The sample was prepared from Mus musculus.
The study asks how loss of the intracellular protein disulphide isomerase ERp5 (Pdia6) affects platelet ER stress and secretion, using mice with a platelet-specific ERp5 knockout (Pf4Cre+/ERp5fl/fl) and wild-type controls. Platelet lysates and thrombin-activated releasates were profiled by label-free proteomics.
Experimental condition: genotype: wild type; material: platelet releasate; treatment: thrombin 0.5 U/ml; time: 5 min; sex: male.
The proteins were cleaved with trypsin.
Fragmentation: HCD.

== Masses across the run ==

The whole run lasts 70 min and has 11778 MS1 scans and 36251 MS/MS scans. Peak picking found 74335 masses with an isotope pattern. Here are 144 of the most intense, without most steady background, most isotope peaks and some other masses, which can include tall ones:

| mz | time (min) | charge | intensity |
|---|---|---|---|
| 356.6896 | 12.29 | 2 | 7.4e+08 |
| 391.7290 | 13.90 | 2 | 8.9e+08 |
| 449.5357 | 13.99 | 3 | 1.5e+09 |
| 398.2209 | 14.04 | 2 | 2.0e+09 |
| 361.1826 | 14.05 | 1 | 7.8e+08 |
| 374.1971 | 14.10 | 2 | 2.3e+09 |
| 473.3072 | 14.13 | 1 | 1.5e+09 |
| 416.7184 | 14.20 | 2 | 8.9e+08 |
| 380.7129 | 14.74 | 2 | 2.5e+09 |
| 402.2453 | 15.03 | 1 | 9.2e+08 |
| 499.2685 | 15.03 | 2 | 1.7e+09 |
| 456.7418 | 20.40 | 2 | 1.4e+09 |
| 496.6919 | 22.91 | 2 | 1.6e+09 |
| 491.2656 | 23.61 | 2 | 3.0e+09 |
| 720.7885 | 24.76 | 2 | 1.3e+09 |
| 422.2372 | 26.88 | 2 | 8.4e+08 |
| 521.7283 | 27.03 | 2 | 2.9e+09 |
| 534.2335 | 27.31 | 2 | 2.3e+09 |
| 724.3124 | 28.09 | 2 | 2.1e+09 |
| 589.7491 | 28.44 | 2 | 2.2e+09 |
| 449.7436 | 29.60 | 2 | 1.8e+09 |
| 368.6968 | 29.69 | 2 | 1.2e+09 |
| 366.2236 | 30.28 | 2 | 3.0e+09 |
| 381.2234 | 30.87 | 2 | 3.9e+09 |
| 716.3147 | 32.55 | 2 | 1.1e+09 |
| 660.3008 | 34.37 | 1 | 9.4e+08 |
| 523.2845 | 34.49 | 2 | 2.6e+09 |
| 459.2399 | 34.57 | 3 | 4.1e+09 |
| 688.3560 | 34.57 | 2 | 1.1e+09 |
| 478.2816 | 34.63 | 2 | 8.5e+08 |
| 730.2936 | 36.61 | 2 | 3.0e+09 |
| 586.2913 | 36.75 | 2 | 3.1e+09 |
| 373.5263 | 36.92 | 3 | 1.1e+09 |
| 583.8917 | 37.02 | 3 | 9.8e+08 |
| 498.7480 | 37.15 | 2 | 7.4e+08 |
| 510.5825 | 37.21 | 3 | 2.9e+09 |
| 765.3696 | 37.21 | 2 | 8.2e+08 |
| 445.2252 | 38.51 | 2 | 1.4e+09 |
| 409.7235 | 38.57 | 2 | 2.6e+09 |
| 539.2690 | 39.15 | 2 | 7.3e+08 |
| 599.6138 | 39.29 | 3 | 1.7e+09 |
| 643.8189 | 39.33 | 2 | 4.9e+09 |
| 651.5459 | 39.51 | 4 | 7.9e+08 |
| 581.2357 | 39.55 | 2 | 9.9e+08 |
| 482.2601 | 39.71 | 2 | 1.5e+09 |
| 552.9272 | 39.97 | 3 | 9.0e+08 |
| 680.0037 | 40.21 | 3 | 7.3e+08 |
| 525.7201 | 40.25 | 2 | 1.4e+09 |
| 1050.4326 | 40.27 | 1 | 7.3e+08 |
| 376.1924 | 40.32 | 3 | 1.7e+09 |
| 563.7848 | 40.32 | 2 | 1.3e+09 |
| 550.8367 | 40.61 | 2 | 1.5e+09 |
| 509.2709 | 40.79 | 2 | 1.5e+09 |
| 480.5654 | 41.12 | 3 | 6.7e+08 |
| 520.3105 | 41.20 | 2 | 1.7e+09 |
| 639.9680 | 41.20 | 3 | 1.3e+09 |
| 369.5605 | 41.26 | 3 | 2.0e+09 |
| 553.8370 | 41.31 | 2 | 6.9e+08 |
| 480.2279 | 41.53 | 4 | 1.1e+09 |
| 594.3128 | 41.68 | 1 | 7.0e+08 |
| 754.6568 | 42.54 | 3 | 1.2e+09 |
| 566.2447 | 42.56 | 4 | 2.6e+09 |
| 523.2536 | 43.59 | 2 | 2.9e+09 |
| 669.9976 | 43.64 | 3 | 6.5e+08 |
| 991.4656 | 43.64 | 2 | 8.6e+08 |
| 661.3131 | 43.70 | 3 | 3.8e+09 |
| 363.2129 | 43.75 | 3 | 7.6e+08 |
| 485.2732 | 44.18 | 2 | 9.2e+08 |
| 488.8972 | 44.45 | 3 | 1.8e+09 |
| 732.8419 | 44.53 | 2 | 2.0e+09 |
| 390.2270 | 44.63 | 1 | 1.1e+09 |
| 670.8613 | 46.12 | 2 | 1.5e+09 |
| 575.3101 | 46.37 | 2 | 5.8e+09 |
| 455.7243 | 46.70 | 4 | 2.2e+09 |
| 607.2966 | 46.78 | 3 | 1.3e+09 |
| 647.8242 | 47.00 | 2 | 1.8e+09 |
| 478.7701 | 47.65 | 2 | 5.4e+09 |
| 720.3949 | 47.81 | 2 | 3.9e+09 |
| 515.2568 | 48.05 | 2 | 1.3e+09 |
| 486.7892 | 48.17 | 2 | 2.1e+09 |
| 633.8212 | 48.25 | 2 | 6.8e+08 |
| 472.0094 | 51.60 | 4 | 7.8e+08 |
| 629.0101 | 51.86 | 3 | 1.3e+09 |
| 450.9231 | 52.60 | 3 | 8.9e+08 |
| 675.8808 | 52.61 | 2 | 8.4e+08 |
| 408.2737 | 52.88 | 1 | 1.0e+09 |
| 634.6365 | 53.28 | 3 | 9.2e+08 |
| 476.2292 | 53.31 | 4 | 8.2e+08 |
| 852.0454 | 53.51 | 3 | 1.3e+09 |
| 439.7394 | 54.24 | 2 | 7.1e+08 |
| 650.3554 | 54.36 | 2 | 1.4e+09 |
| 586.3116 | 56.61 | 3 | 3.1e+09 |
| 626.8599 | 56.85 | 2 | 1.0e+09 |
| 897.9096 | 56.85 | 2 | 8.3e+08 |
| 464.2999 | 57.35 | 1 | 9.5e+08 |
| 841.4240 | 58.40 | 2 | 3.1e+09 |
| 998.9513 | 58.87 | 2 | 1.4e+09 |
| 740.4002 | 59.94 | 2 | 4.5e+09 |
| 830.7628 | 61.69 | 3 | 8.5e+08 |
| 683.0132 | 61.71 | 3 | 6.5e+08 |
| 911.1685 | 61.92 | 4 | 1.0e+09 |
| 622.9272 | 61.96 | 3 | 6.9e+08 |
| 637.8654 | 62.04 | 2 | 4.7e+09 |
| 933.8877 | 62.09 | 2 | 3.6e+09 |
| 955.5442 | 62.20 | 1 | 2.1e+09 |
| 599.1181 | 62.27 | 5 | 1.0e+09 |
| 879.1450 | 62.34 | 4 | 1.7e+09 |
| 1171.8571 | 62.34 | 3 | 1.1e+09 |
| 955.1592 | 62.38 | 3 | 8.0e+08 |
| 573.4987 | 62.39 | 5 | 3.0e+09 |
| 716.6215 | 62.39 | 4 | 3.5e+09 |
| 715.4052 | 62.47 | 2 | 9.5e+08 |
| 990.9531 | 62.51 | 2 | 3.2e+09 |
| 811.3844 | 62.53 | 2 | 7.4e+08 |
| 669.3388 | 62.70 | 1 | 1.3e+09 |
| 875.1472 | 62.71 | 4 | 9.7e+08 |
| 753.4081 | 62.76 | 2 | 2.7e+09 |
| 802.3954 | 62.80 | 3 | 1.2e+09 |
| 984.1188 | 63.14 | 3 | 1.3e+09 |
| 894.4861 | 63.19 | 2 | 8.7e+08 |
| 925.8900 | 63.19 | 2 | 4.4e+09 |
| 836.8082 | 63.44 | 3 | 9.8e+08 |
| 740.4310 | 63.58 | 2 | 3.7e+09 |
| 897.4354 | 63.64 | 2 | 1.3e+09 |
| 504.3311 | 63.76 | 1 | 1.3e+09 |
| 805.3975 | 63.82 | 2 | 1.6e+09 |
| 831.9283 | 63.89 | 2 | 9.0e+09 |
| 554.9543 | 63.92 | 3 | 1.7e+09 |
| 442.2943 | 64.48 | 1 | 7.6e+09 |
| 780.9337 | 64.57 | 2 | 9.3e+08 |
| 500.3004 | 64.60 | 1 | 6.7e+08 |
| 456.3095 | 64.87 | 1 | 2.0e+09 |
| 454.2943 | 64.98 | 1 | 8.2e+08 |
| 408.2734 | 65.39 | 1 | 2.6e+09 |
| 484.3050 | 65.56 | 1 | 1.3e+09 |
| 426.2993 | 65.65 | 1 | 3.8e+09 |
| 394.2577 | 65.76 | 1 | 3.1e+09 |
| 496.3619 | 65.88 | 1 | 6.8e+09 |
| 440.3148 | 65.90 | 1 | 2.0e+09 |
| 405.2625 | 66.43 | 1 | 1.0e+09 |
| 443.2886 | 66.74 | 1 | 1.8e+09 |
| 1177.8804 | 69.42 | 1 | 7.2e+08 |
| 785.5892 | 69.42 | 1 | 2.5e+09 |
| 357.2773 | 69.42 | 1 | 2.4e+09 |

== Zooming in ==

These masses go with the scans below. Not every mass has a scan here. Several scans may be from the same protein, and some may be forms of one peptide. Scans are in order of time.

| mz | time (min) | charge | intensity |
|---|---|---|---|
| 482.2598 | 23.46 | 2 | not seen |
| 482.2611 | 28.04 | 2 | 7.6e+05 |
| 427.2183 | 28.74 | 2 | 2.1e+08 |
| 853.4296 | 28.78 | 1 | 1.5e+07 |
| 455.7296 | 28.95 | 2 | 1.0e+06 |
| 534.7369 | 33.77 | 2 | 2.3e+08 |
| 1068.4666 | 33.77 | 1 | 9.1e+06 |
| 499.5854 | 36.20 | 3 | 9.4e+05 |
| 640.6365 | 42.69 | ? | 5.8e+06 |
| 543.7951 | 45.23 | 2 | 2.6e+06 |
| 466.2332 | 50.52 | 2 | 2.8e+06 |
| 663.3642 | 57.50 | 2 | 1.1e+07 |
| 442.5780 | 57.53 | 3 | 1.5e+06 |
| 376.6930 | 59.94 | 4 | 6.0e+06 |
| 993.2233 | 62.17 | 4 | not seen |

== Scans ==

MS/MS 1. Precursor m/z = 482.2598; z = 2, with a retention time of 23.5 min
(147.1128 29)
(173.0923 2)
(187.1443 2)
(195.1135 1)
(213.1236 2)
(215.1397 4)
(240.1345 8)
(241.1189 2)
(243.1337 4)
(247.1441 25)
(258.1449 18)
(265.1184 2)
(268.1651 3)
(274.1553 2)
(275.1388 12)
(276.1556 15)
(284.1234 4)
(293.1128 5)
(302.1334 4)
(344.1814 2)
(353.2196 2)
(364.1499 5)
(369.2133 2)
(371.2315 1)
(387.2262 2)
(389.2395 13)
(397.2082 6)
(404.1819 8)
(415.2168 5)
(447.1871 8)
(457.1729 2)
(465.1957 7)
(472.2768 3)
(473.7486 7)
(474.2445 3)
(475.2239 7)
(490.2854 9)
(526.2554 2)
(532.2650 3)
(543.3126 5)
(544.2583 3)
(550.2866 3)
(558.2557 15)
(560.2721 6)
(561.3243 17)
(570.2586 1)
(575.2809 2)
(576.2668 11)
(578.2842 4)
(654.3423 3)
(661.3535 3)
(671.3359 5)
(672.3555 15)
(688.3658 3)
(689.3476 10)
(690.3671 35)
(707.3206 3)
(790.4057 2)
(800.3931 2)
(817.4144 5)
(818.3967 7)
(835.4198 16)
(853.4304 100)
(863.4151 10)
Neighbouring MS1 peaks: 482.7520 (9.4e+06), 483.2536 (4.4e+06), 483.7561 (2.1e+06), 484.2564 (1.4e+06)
Best match: unassigned

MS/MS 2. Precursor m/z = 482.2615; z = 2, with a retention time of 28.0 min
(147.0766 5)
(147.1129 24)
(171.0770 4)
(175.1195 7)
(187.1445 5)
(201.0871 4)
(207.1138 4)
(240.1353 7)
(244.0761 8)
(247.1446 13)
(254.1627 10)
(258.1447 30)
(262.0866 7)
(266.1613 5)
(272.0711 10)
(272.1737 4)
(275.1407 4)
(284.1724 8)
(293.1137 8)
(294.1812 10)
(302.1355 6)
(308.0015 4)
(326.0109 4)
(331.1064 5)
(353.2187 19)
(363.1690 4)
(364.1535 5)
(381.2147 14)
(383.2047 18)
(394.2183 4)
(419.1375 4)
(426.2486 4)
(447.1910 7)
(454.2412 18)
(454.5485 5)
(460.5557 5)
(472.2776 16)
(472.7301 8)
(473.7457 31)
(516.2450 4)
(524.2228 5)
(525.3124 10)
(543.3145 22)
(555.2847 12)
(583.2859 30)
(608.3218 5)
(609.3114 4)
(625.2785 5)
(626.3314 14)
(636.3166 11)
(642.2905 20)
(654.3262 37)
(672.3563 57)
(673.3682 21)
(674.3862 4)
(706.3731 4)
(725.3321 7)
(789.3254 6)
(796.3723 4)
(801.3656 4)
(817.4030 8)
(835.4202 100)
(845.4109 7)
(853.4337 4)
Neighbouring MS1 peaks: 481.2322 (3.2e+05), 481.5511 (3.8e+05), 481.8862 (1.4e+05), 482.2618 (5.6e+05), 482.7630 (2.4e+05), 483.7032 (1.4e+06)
Best match: KYEATLE(-18.01)K (90%)
Protein: Albumin (Alb, P07724)
Explained peaks:
147.1129: y1
201.0871: internal EA
240.1353: y2-18
258.1447: y2
275.1407: b2-17
293.1137: internal YE
302.1355: internal EAT
353.2187: y3-18
364.1535: internal YEA
472.2776: y4
473.7457: precursor-17^2
543.3145: y5
672.3563: y6
706.3731: b6
817.4030: b7
835.4202: y7

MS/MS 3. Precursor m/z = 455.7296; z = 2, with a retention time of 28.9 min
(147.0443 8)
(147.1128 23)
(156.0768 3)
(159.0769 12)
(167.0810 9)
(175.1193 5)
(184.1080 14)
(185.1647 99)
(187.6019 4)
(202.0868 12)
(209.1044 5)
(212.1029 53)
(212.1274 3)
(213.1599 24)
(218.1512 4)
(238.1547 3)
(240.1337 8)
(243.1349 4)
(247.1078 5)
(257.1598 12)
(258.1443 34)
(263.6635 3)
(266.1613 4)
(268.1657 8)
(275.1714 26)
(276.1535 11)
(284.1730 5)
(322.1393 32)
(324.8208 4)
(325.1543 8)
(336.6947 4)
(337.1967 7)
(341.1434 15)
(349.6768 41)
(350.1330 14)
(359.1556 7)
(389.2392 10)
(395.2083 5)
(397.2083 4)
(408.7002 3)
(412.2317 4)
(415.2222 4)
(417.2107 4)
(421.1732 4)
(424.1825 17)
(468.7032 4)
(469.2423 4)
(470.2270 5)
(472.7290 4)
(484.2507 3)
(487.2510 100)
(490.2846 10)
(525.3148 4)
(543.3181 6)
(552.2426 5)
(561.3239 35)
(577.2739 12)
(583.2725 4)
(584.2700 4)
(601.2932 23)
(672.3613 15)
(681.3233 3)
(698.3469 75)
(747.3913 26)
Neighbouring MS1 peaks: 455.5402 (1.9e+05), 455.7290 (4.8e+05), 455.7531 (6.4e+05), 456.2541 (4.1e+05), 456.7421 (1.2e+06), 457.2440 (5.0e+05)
Best match: YE(+57.02)ATLEK (65%); else (+57.02)-YEATLEK (25%)
Same sequence; the site is what is uncertain.
Protein: Albumin (Alb, P07724)
Explained peaks, taking the likeliest candidate:
147.1128: y1
258.1443: y2-18
276.1535: y2
322.1393: a2
341.1434: internal E(+57.02)AT-18
350.1330: b2
359.1556: internal E(+57.02)AT
389.2392: y3
421.1732: b3
490.2846: y4
543.3181: y5-18
561.3239: y5
747.3913: y6

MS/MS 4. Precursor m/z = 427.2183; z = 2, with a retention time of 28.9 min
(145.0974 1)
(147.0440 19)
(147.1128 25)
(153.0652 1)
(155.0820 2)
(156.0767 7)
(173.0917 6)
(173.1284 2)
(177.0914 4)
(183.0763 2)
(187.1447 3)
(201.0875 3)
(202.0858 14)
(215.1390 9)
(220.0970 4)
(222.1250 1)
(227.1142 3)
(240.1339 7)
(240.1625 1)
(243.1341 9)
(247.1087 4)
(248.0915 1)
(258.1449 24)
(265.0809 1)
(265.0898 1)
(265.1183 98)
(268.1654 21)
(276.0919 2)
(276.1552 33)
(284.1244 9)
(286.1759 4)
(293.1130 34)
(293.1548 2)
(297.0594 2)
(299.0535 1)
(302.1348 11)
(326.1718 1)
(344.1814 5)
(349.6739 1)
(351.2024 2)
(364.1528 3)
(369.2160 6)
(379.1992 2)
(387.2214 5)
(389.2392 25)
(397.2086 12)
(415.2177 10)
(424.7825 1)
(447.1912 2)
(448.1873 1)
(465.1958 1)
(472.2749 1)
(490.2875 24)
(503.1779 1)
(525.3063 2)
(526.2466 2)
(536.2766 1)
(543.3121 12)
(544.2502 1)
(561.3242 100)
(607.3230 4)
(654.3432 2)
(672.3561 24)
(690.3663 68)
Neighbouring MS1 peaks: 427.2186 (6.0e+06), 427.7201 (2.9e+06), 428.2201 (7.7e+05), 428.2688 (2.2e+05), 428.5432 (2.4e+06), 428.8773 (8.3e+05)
Best match: YEATLEK (99%)
Protein: Albumin (Alb, P07724)
Explained peaks:
145.0974: internal AT-28
147.1128: y1
155.0820: internal AT-18
173.0917: internal AT
183.0763: internal EA-18
187.1447: internal TL-28
201.0875: internal EA
215.1390: internal TL
243.1341: internal LE
258.1449: y2-18
265.1183: a2
268.1654: internal ATL-18
276.1552: y2
284.1244: internal EAT-18
286.1759: internal ATL
293.1130: b2
302.1348: internal EAT
326.1718: internal TLE-18
344.1814: internal TLE
364.1528: b3
389.2392: y3
415.2177: internal EATL
447.1912: b4-18
465.1958: b4
472.2749: y4-18
490.2875: y4
543.3121: y5-18
561.3242: y5
672.3561: y6-18
690.3663: y6

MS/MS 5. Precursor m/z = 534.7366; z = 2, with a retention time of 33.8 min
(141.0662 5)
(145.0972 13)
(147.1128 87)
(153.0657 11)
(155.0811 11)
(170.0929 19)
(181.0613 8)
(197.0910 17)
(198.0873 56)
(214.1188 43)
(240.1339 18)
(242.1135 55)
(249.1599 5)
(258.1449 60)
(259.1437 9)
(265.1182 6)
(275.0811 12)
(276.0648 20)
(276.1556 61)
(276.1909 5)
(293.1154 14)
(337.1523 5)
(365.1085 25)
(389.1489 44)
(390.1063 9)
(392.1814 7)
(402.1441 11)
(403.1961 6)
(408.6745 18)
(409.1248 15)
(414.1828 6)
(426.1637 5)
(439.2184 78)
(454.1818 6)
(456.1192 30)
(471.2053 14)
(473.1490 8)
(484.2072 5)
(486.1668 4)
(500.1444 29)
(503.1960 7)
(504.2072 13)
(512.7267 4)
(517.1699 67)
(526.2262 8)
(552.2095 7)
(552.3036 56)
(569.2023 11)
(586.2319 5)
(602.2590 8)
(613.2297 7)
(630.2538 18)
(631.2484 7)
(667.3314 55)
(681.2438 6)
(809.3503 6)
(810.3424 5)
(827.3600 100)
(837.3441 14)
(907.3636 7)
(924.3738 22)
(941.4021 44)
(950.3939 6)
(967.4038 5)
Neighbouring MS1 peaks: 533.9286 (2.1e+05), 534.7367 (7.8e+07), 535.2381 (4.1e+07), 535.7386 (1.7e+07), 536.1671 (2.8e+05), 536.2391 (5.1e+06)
Best match: (+26.02)-TNC(+57.02)DLYEK (85%)
Protein: Albumin (Alb, P07724)
Explained peaks:
147.1128: y1
214.1188: a2
242.1135: b2
258.1449: y2-18
265.1182: internal YE-28
275.0811: internal NC(+57.02)
276.0648: internal C(+57.02)D
276.1556: y2
293.1154: internal YE
389.1489: internal C(+57.02)DL
390.1063: internal NC(+57.02)D
392.1814: internal DLY
402.1441: b3
414.1828: y6^2
439.2184: y3
471.2053: y7^2
500.1444: b4-17
517.1699: b4
526.2262: precursor-17^2
552.2095: internal C(+57.02)DLY
552.3036: y4
602.2590: a5
613.2297: b5-17
630.2538: b5
667.3314: y5
809.3503: y6-18
827.3600: y6
924.3738: y7-17
941.4021: y7

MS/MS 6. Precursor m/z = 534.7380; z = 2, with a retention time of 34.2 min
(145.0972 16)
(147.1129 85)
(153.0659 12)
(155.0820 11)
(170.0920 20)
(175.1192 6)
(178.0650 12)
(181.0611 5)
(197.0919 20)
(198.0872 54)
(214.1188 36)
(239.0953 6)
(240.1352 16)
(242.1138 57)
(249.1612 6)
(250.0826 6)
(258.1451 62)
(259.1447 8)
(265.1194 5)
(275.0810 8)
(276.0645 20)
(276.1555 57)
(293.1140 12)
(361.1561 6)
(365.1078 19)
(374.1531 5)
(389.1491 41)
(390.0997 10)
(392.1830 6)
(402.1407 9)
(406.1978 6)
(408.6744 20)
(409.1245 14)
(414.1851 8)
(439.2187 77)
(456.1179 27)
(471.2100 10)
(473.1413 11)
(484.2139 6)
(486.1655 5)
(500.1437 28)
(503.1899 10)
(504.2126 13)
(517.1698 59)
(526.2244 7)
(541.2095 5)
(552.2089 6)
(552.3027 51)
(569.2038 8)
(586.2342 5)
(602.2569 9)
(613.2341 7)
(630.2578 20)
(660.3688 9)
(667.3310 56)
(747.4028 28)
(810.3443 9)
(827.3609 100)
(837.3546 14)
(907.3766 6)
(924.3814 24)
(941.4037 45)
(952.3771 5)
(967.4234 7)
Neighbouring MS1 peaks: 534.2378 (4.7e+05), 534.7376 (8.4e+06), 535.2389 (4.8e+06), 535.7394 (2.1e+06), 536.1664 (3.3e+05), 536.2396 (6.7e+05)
The same precursor as scan 5 and at about the same time. Shared peaks include scan 5's y2, y3, y4, y5, y6, y6^2, y7 and y7^2.
Best match: (+26.02)-TNC(+57.02)DLYEK (85%)
Protein: Albumin (Alb, P07724)
Explained peaks:
147.1129: y1
214.1188: a2
242.1138: b2
258.1451: y2-18
265.1194: internal YE-28
275.0810: internal NC(+57.02)
276.0645: internal C(+57.02)D
276.1555: y2
293.1140: internal YE
374.1531: a3
389.1491: internal C(+57.02)DL
392.1830: internal DLY
402.1407: b3
406.1978: internal LYE
414.1851: y6^2
439.2187: y3
471.2100: y7^2
500.1437: b4-17
503.1899: internal NC(+57.02)DL
517.1698: b4
526.2244: precursor-17^2
552.2089: internal C(+57.02)DLY
552.3027: y4
602.2569: a5
613.2341: b5-17
630.2578: b5
667.3310: y5
827.3609: y6
924.3814: y7-17
941.4037: y7

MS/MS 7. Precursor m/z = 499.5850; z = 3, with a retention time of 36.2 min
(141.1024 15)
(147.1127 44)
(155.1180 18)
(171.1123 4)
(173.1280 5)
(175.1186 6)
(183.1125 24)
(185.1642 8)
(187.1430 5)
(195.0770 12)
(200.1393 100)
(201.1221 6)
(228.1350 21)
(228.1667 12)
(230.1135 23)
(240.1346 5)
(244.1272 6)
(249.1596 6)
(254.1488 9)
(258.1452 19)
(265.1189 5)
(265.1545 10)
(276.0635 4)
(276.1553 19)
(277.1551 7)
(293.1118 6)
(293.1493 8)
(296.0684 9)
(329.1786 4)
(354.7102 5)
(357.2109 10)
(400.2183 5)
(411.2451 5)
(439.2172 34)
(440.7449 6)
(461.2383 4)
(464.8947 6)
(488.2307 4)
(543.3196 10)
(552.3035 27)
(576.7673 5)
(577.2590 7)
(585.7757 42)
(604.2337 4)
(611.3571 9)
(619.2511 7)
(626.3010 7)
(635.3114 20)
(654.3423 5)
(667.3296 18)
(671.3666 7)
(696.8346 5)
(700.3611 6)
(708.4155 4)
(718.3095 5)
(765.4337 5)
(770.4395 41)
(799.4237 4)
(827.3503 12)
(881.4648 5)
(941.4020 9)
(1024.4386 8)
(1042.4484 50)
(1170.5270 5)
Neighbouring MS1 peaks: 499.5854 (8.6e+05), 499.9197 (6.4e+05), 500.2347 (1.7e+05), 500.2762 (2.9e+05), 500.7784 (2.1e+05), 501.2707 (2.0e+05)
Against scan 6, this peptide measures about 428.27 Da heavier. Shared peaks include scan 6's y1, y2, y3, y4, y5, y6 and y7.
Best match: NLVKTNC(+57.02)DLYEK (99%)
Protein: Albumin (Alb, P07724)
Explained peaks:
147.1127: y1
200.1393: a2
228.1350: b2
249.1596: internal LY-28
258.1452: y2-18
265.1189: internal YE-28
276.0635: internal C(+57.02)D
276.1553: y2
277.1551: internal LY
293.1118: internal YE
439.2172: y3
552.3035: y4
576.7673: y9-18^2
577.2590: y9-17^2
585.7757: y9^2
626.3010: y10-18^2
635.3114: y10^2
667.3296: y5
827.3503: y6
941.4020: y7
1024.4386: y8-18
1042.4484: y8

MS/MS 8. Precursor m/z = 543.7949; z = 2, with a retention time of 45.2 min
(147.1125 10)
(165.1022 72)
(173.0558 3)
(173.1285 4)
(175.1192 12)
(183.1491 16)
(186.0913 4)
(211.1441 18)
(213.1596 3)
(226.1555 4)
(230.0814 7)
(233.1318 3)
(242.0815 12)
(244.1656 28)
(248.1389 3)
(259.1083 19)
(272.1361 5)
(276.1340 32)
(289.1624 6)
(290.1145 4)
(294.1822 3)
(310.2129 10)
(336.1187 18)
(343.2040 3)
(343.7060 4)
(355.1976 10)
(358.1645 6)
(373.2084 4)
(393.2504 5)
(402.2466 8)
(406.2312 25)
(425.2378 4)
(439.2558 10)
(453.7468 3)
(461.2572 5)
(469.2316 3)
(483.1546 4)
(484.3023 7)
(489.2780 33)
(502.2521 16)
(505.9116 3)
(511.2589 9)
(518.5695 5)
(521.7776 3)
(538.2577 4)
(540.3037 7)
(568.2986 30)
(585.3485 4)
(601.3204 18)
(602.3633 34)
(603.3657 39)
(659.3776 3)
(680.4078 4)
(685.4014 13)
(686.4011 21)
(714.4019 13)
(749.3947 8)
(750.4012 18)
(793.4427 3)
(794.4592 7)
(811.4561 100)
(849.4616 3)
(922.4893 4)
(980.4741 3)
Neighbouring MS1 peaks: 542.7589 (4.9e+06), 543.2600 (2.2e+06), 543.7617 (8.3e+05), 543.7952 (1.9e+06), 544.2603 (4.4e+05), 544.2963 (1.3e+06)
Best match: FQPLVEEPK (99%)
Protein: Albumin (Alb, P07724)
Explained peaks:
147.1125: y1
226.1555: y2-18
244.1656: y2
248.1389: a2
259.1083: b2-17
276.1340: b2
310.2129: internal PLV
355.1976: y3-18
373.2084: y3
406.2312: y7^2
439.2558: internal PLVE
461.2572: y8-18^2
502.2521: y4
568.2986: internal PLVEE
601.3204: y5
714.4019: y6
793.4427: y7-18
811.4561: y7
922.4893: y8-17

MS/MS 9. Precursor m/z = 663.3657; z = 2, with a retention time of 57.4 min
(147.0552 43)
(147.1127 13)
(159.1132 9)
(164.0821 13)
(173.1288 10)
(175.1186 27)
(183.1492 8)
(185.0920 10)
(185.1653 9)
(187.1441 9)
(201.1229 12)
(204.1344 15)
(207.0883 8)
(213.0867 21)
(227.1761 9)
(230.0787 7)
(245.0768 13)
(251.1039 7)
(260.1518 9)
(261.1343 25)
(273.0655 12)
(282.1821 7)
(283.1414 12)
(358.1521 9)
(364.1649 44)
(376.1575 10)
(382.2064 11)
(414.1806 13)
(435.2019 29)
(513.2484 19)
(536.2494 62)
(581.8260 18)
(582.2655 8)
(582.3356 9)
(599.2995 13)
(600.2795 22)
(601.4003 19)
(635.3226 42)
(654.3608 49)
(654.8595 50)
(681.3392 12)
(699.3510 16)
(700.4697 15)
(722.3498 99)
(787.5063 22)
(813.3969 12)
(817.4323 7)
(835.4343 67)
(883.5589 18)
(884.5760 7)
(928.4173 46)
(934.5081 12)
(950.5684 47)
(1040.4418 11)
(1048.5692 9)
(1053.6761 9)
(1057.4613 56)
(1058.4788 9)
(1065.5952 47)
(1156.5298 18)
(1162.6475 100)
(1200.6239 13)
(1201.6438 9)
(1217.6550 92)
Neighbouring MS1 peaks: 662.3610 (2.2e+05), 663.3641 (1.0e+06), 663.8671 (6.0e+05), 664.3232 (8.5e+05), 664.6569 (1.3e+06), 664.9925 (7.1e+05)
Best match: (+26.02)-HPDYSVSLLLR (60%)
Protein: Albumin (Alb, P07724), if the peptide is right
Explained peaks:
164.0821: b1
175.1186: y1
261.1343: b2
358.1521: b3-18
376.1575: b3
581.8260: y10^2
601.4003: y5
654.3608: precursor-18^2
654.8595: precursor-17^2
700.4697: y6
787.5063: y7
950.5684: y8
1048.5692: y9-17
1065.5952: y9
1162.6475: y10

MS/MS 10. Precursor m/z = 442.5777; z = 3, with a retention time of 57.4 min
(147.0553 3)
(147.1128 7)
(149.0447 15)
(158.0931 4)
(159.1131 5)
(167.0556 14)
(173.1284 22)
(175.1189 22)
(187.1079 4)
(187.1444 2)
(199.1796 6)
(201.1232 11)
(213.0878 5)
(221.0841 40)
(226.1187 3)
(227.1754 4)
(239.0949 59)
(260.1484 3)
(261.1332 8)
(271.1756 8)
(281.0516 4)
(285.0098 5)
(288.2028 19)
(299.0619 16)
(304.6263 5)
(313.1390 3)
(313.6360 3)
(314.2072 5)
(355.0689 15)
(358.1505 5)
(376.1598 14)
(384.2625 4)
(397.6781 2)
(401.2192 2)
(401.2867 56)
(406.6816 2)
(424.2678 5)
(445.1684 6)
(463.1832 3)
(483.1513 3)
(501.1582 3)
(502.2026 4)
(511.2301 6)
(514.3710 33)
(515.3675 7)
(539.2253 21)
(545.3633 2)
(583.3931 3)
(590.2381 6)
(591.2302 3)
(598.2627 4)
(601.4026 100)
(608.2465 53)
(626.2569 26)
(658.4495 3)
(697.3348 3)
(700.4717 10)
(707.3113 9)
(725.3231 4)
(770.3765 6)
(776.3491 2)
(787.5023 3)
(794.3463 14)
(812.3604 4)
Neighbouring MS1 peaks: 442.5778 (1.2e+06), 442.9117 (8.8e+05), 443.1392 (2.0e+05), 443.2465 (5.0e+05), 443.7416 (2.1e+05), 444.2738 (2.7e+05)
Best match: (+26.02)-HPDYSVSLLLR (75%)
Protein: Albumin (Alb, P07724), if the peptide is right
Explained peaks:
158.0931: y1-17
159.1131: internal SV-28
173.1284: internal SL-28
175.1189: y1
187.1079: internal SV
199.1796: internal LL-28
201.1232: internal SL
213.0878: internal PD
227.1754: internal LL
261.1332: b2
271.1756: y2-17
288.2028: y2
304.6263: b5-18^2
314.2072: internal SLL
358.1505: b3-18
376.1598: b3
384.2625: y3-17
397.6781: b7-18^2
401.2867: y3
406.6816: b7^2
463.1832: internal PDYS
511.2301: a4
514.3710: y4
539.2253: b4
583.3931: y5-18
598.2627: a5
601.4026: y5
608.2465: b5-18
626.2569: b5
697.3348: a6
700.4717: y6
707.3113: b6-18
725.3231: b6
787.5023: y7
794.3463: b7-18
812.3604: b7

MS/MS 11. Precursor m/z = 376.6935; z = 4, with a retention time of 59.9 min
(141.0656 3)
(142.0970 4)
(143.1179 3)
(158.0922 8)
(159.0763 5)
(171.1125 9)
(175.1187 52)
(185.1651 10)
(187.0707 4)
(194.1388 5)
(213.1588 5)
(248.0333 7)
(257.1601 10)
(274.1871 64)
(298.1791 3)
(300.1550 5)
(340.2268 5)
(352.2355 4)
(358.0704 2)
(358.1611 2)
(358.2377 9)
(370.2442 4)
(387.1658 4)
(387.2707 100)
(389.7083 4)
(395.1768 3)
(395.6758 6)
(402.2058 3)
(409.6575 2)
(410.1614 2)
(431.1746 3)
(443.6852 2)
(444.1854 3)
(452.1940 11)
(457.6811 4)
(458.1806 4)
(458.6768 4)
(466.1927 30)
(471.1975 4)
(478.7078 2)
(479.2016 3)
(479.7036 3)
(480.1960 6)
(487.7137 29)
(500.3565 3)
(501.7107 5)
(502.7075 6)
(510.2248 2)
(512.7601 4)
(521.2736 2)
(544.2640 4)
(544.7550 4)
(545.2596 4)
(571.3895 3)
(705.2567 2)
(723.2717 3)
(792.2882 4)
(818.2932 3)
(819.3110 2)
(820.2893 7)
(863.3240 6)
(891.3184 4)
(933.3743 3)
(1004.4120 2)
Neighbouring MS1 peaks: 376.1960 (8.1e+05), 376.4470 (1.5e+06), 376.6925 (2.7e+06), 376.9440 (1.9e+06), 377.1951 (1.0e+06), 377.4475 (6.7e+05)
Best match: no reliable match

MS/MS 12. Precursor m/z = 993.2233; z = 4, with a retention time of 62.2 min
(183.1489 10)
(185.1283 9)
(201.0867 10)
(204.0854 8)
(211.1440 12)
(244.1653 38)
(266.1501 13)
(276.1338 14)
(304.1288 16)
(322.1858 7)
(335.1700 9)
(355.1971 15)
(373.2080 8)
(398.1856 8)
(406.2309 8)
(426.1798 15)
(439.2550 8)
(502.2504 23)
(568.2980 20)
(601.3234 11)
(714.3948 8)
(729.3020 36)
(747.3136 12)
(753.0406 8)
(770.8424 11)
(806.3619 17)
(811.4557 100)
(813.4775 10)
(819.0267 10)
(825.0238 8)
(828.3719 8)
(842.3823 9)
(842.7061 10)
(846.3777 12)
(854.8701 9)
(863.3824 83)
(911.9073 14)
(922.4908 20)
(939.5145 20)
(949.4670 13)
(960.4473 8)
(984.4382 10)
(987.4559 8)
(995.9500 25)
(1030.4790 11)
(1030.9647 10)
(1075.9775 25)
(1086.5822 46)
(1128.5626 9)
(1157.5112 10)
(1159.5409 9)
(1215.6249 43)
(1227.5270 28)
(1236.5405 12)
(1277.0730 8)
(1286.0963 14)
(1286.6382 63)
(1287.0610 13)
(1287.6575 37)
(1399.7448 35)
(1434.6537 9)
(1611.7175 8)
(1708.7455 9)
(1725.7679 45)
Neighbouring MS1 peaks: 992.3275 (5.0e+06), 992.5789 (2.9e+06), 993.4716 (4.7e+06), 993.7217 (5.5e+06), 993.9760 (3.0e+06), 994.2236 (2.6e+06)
Best match: K(+57.02)YEATLEKC(+57.02)C(+57.02)AEANPPAC(+57.02)YGTVLAEFQPLVEEPK (20%); else KYEATLEK(+57.02)C(+57.02)C(+57.02)AEANPPAC(+57.02)YGTVLAEFQPLVEEPK (20%); else KYE(+57.02)ATLEKC(+57.02)C(+57.02)AEANPPAC(+57.02)YGTVLAEFQPLVEEPK (10%); else KYEATLE(+57.02)KC(+57.02)C(+57.02)AEANPPAC(+57.02)YGTVLAEFQPLVEEPK (10%)
Same sequence; the site is what is uncertain.
Protein: Albumin (Alb, P07724), if the peptide is right
Explained peaks, taking the likeliest candidate:
183.1489: internal PL-28
185.1283: internal LA
201.0867: internal EA
211.1440: internal PL
244.1653: y2
266.1501: internal PPA
276.1338: internal FQ
355.1971: y3-18
373.2080: y3
406.2309: y7^2
426.1798: internal PPAC(+57.02)
439.2550: internal PLVE
502.2504: y4
568.2980: internal PLVEE
601.3234: y5
770.8424: b12^2
806.3619: b13^2
811.4557: y7
854.8701: b14-17^2
863.3824: b14^2
911.9073: b15^2
922.4908: y8-17
939.5145: y8
995.9500: b17^2
1075.9775: b18^2
1086.5822: y9
1157.5112: b19^2
1215.6249: y10
1227.5270: b21-18^2
1236.5405: b21^2
1277.0730: b22-18^2
1399.7448: y12
1611.7175: b13
1708.7455: b14-17
1725.7679: b14

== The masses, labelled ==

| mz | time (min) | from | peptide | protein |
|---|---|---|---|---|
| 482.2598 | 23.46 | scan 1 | no label | - |
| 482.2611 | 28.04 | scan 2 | KYEATLE(-18.01)K | Alb |
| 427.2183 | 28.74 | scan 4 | YEATLEK | Alb |
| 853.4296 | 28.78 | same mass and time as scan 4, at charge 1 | YEATLEK | Alb |
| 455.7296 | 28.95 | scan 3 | YE(+57.02)ATLEK (site uncertain) | Alb |
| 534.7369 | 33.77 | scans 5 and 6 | (+26.02)-TNC(+57.02)DLYEK | Alb |
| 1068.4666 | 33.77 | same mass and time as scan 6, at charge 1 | (+26.02)-TNC(+57.02)DLYEK | Alb |
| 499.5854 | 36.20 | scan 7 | NLVKTNC(+57.02)DLYEK | Alb |
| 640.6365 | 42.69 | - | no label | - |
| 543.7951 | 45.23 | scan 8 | FQPLVEEPK | Alb |
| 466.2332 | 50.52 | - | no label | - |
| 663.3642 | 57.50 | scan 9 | (+26.02)-HPDYSVSLLLR (uncertain) | Alb, if the peptide is right |
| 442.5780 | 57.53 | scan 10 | (+26.02)-HPDYSVSLLLR (uncertain) | Alb, if the peptide is right |
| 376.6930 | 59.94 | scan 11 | no label | - |
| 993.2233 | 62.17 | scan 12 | K(+57.02)YEATLEKC(+57.02)C(+57.02)AEANPPAC(+57.02)YGTVLAEFQPLVEEPK (only a guess) | Alb, if the peptide is right |

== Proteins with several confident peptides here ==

- Scans 2, 3, 4, 5, 6, 7 and 8: 5 peptides of Albumin (Alb, P07724). These scans cover residues 376-383 and 401-421 of its 608 residues. Scans 9, 10 and 12 may belong here too.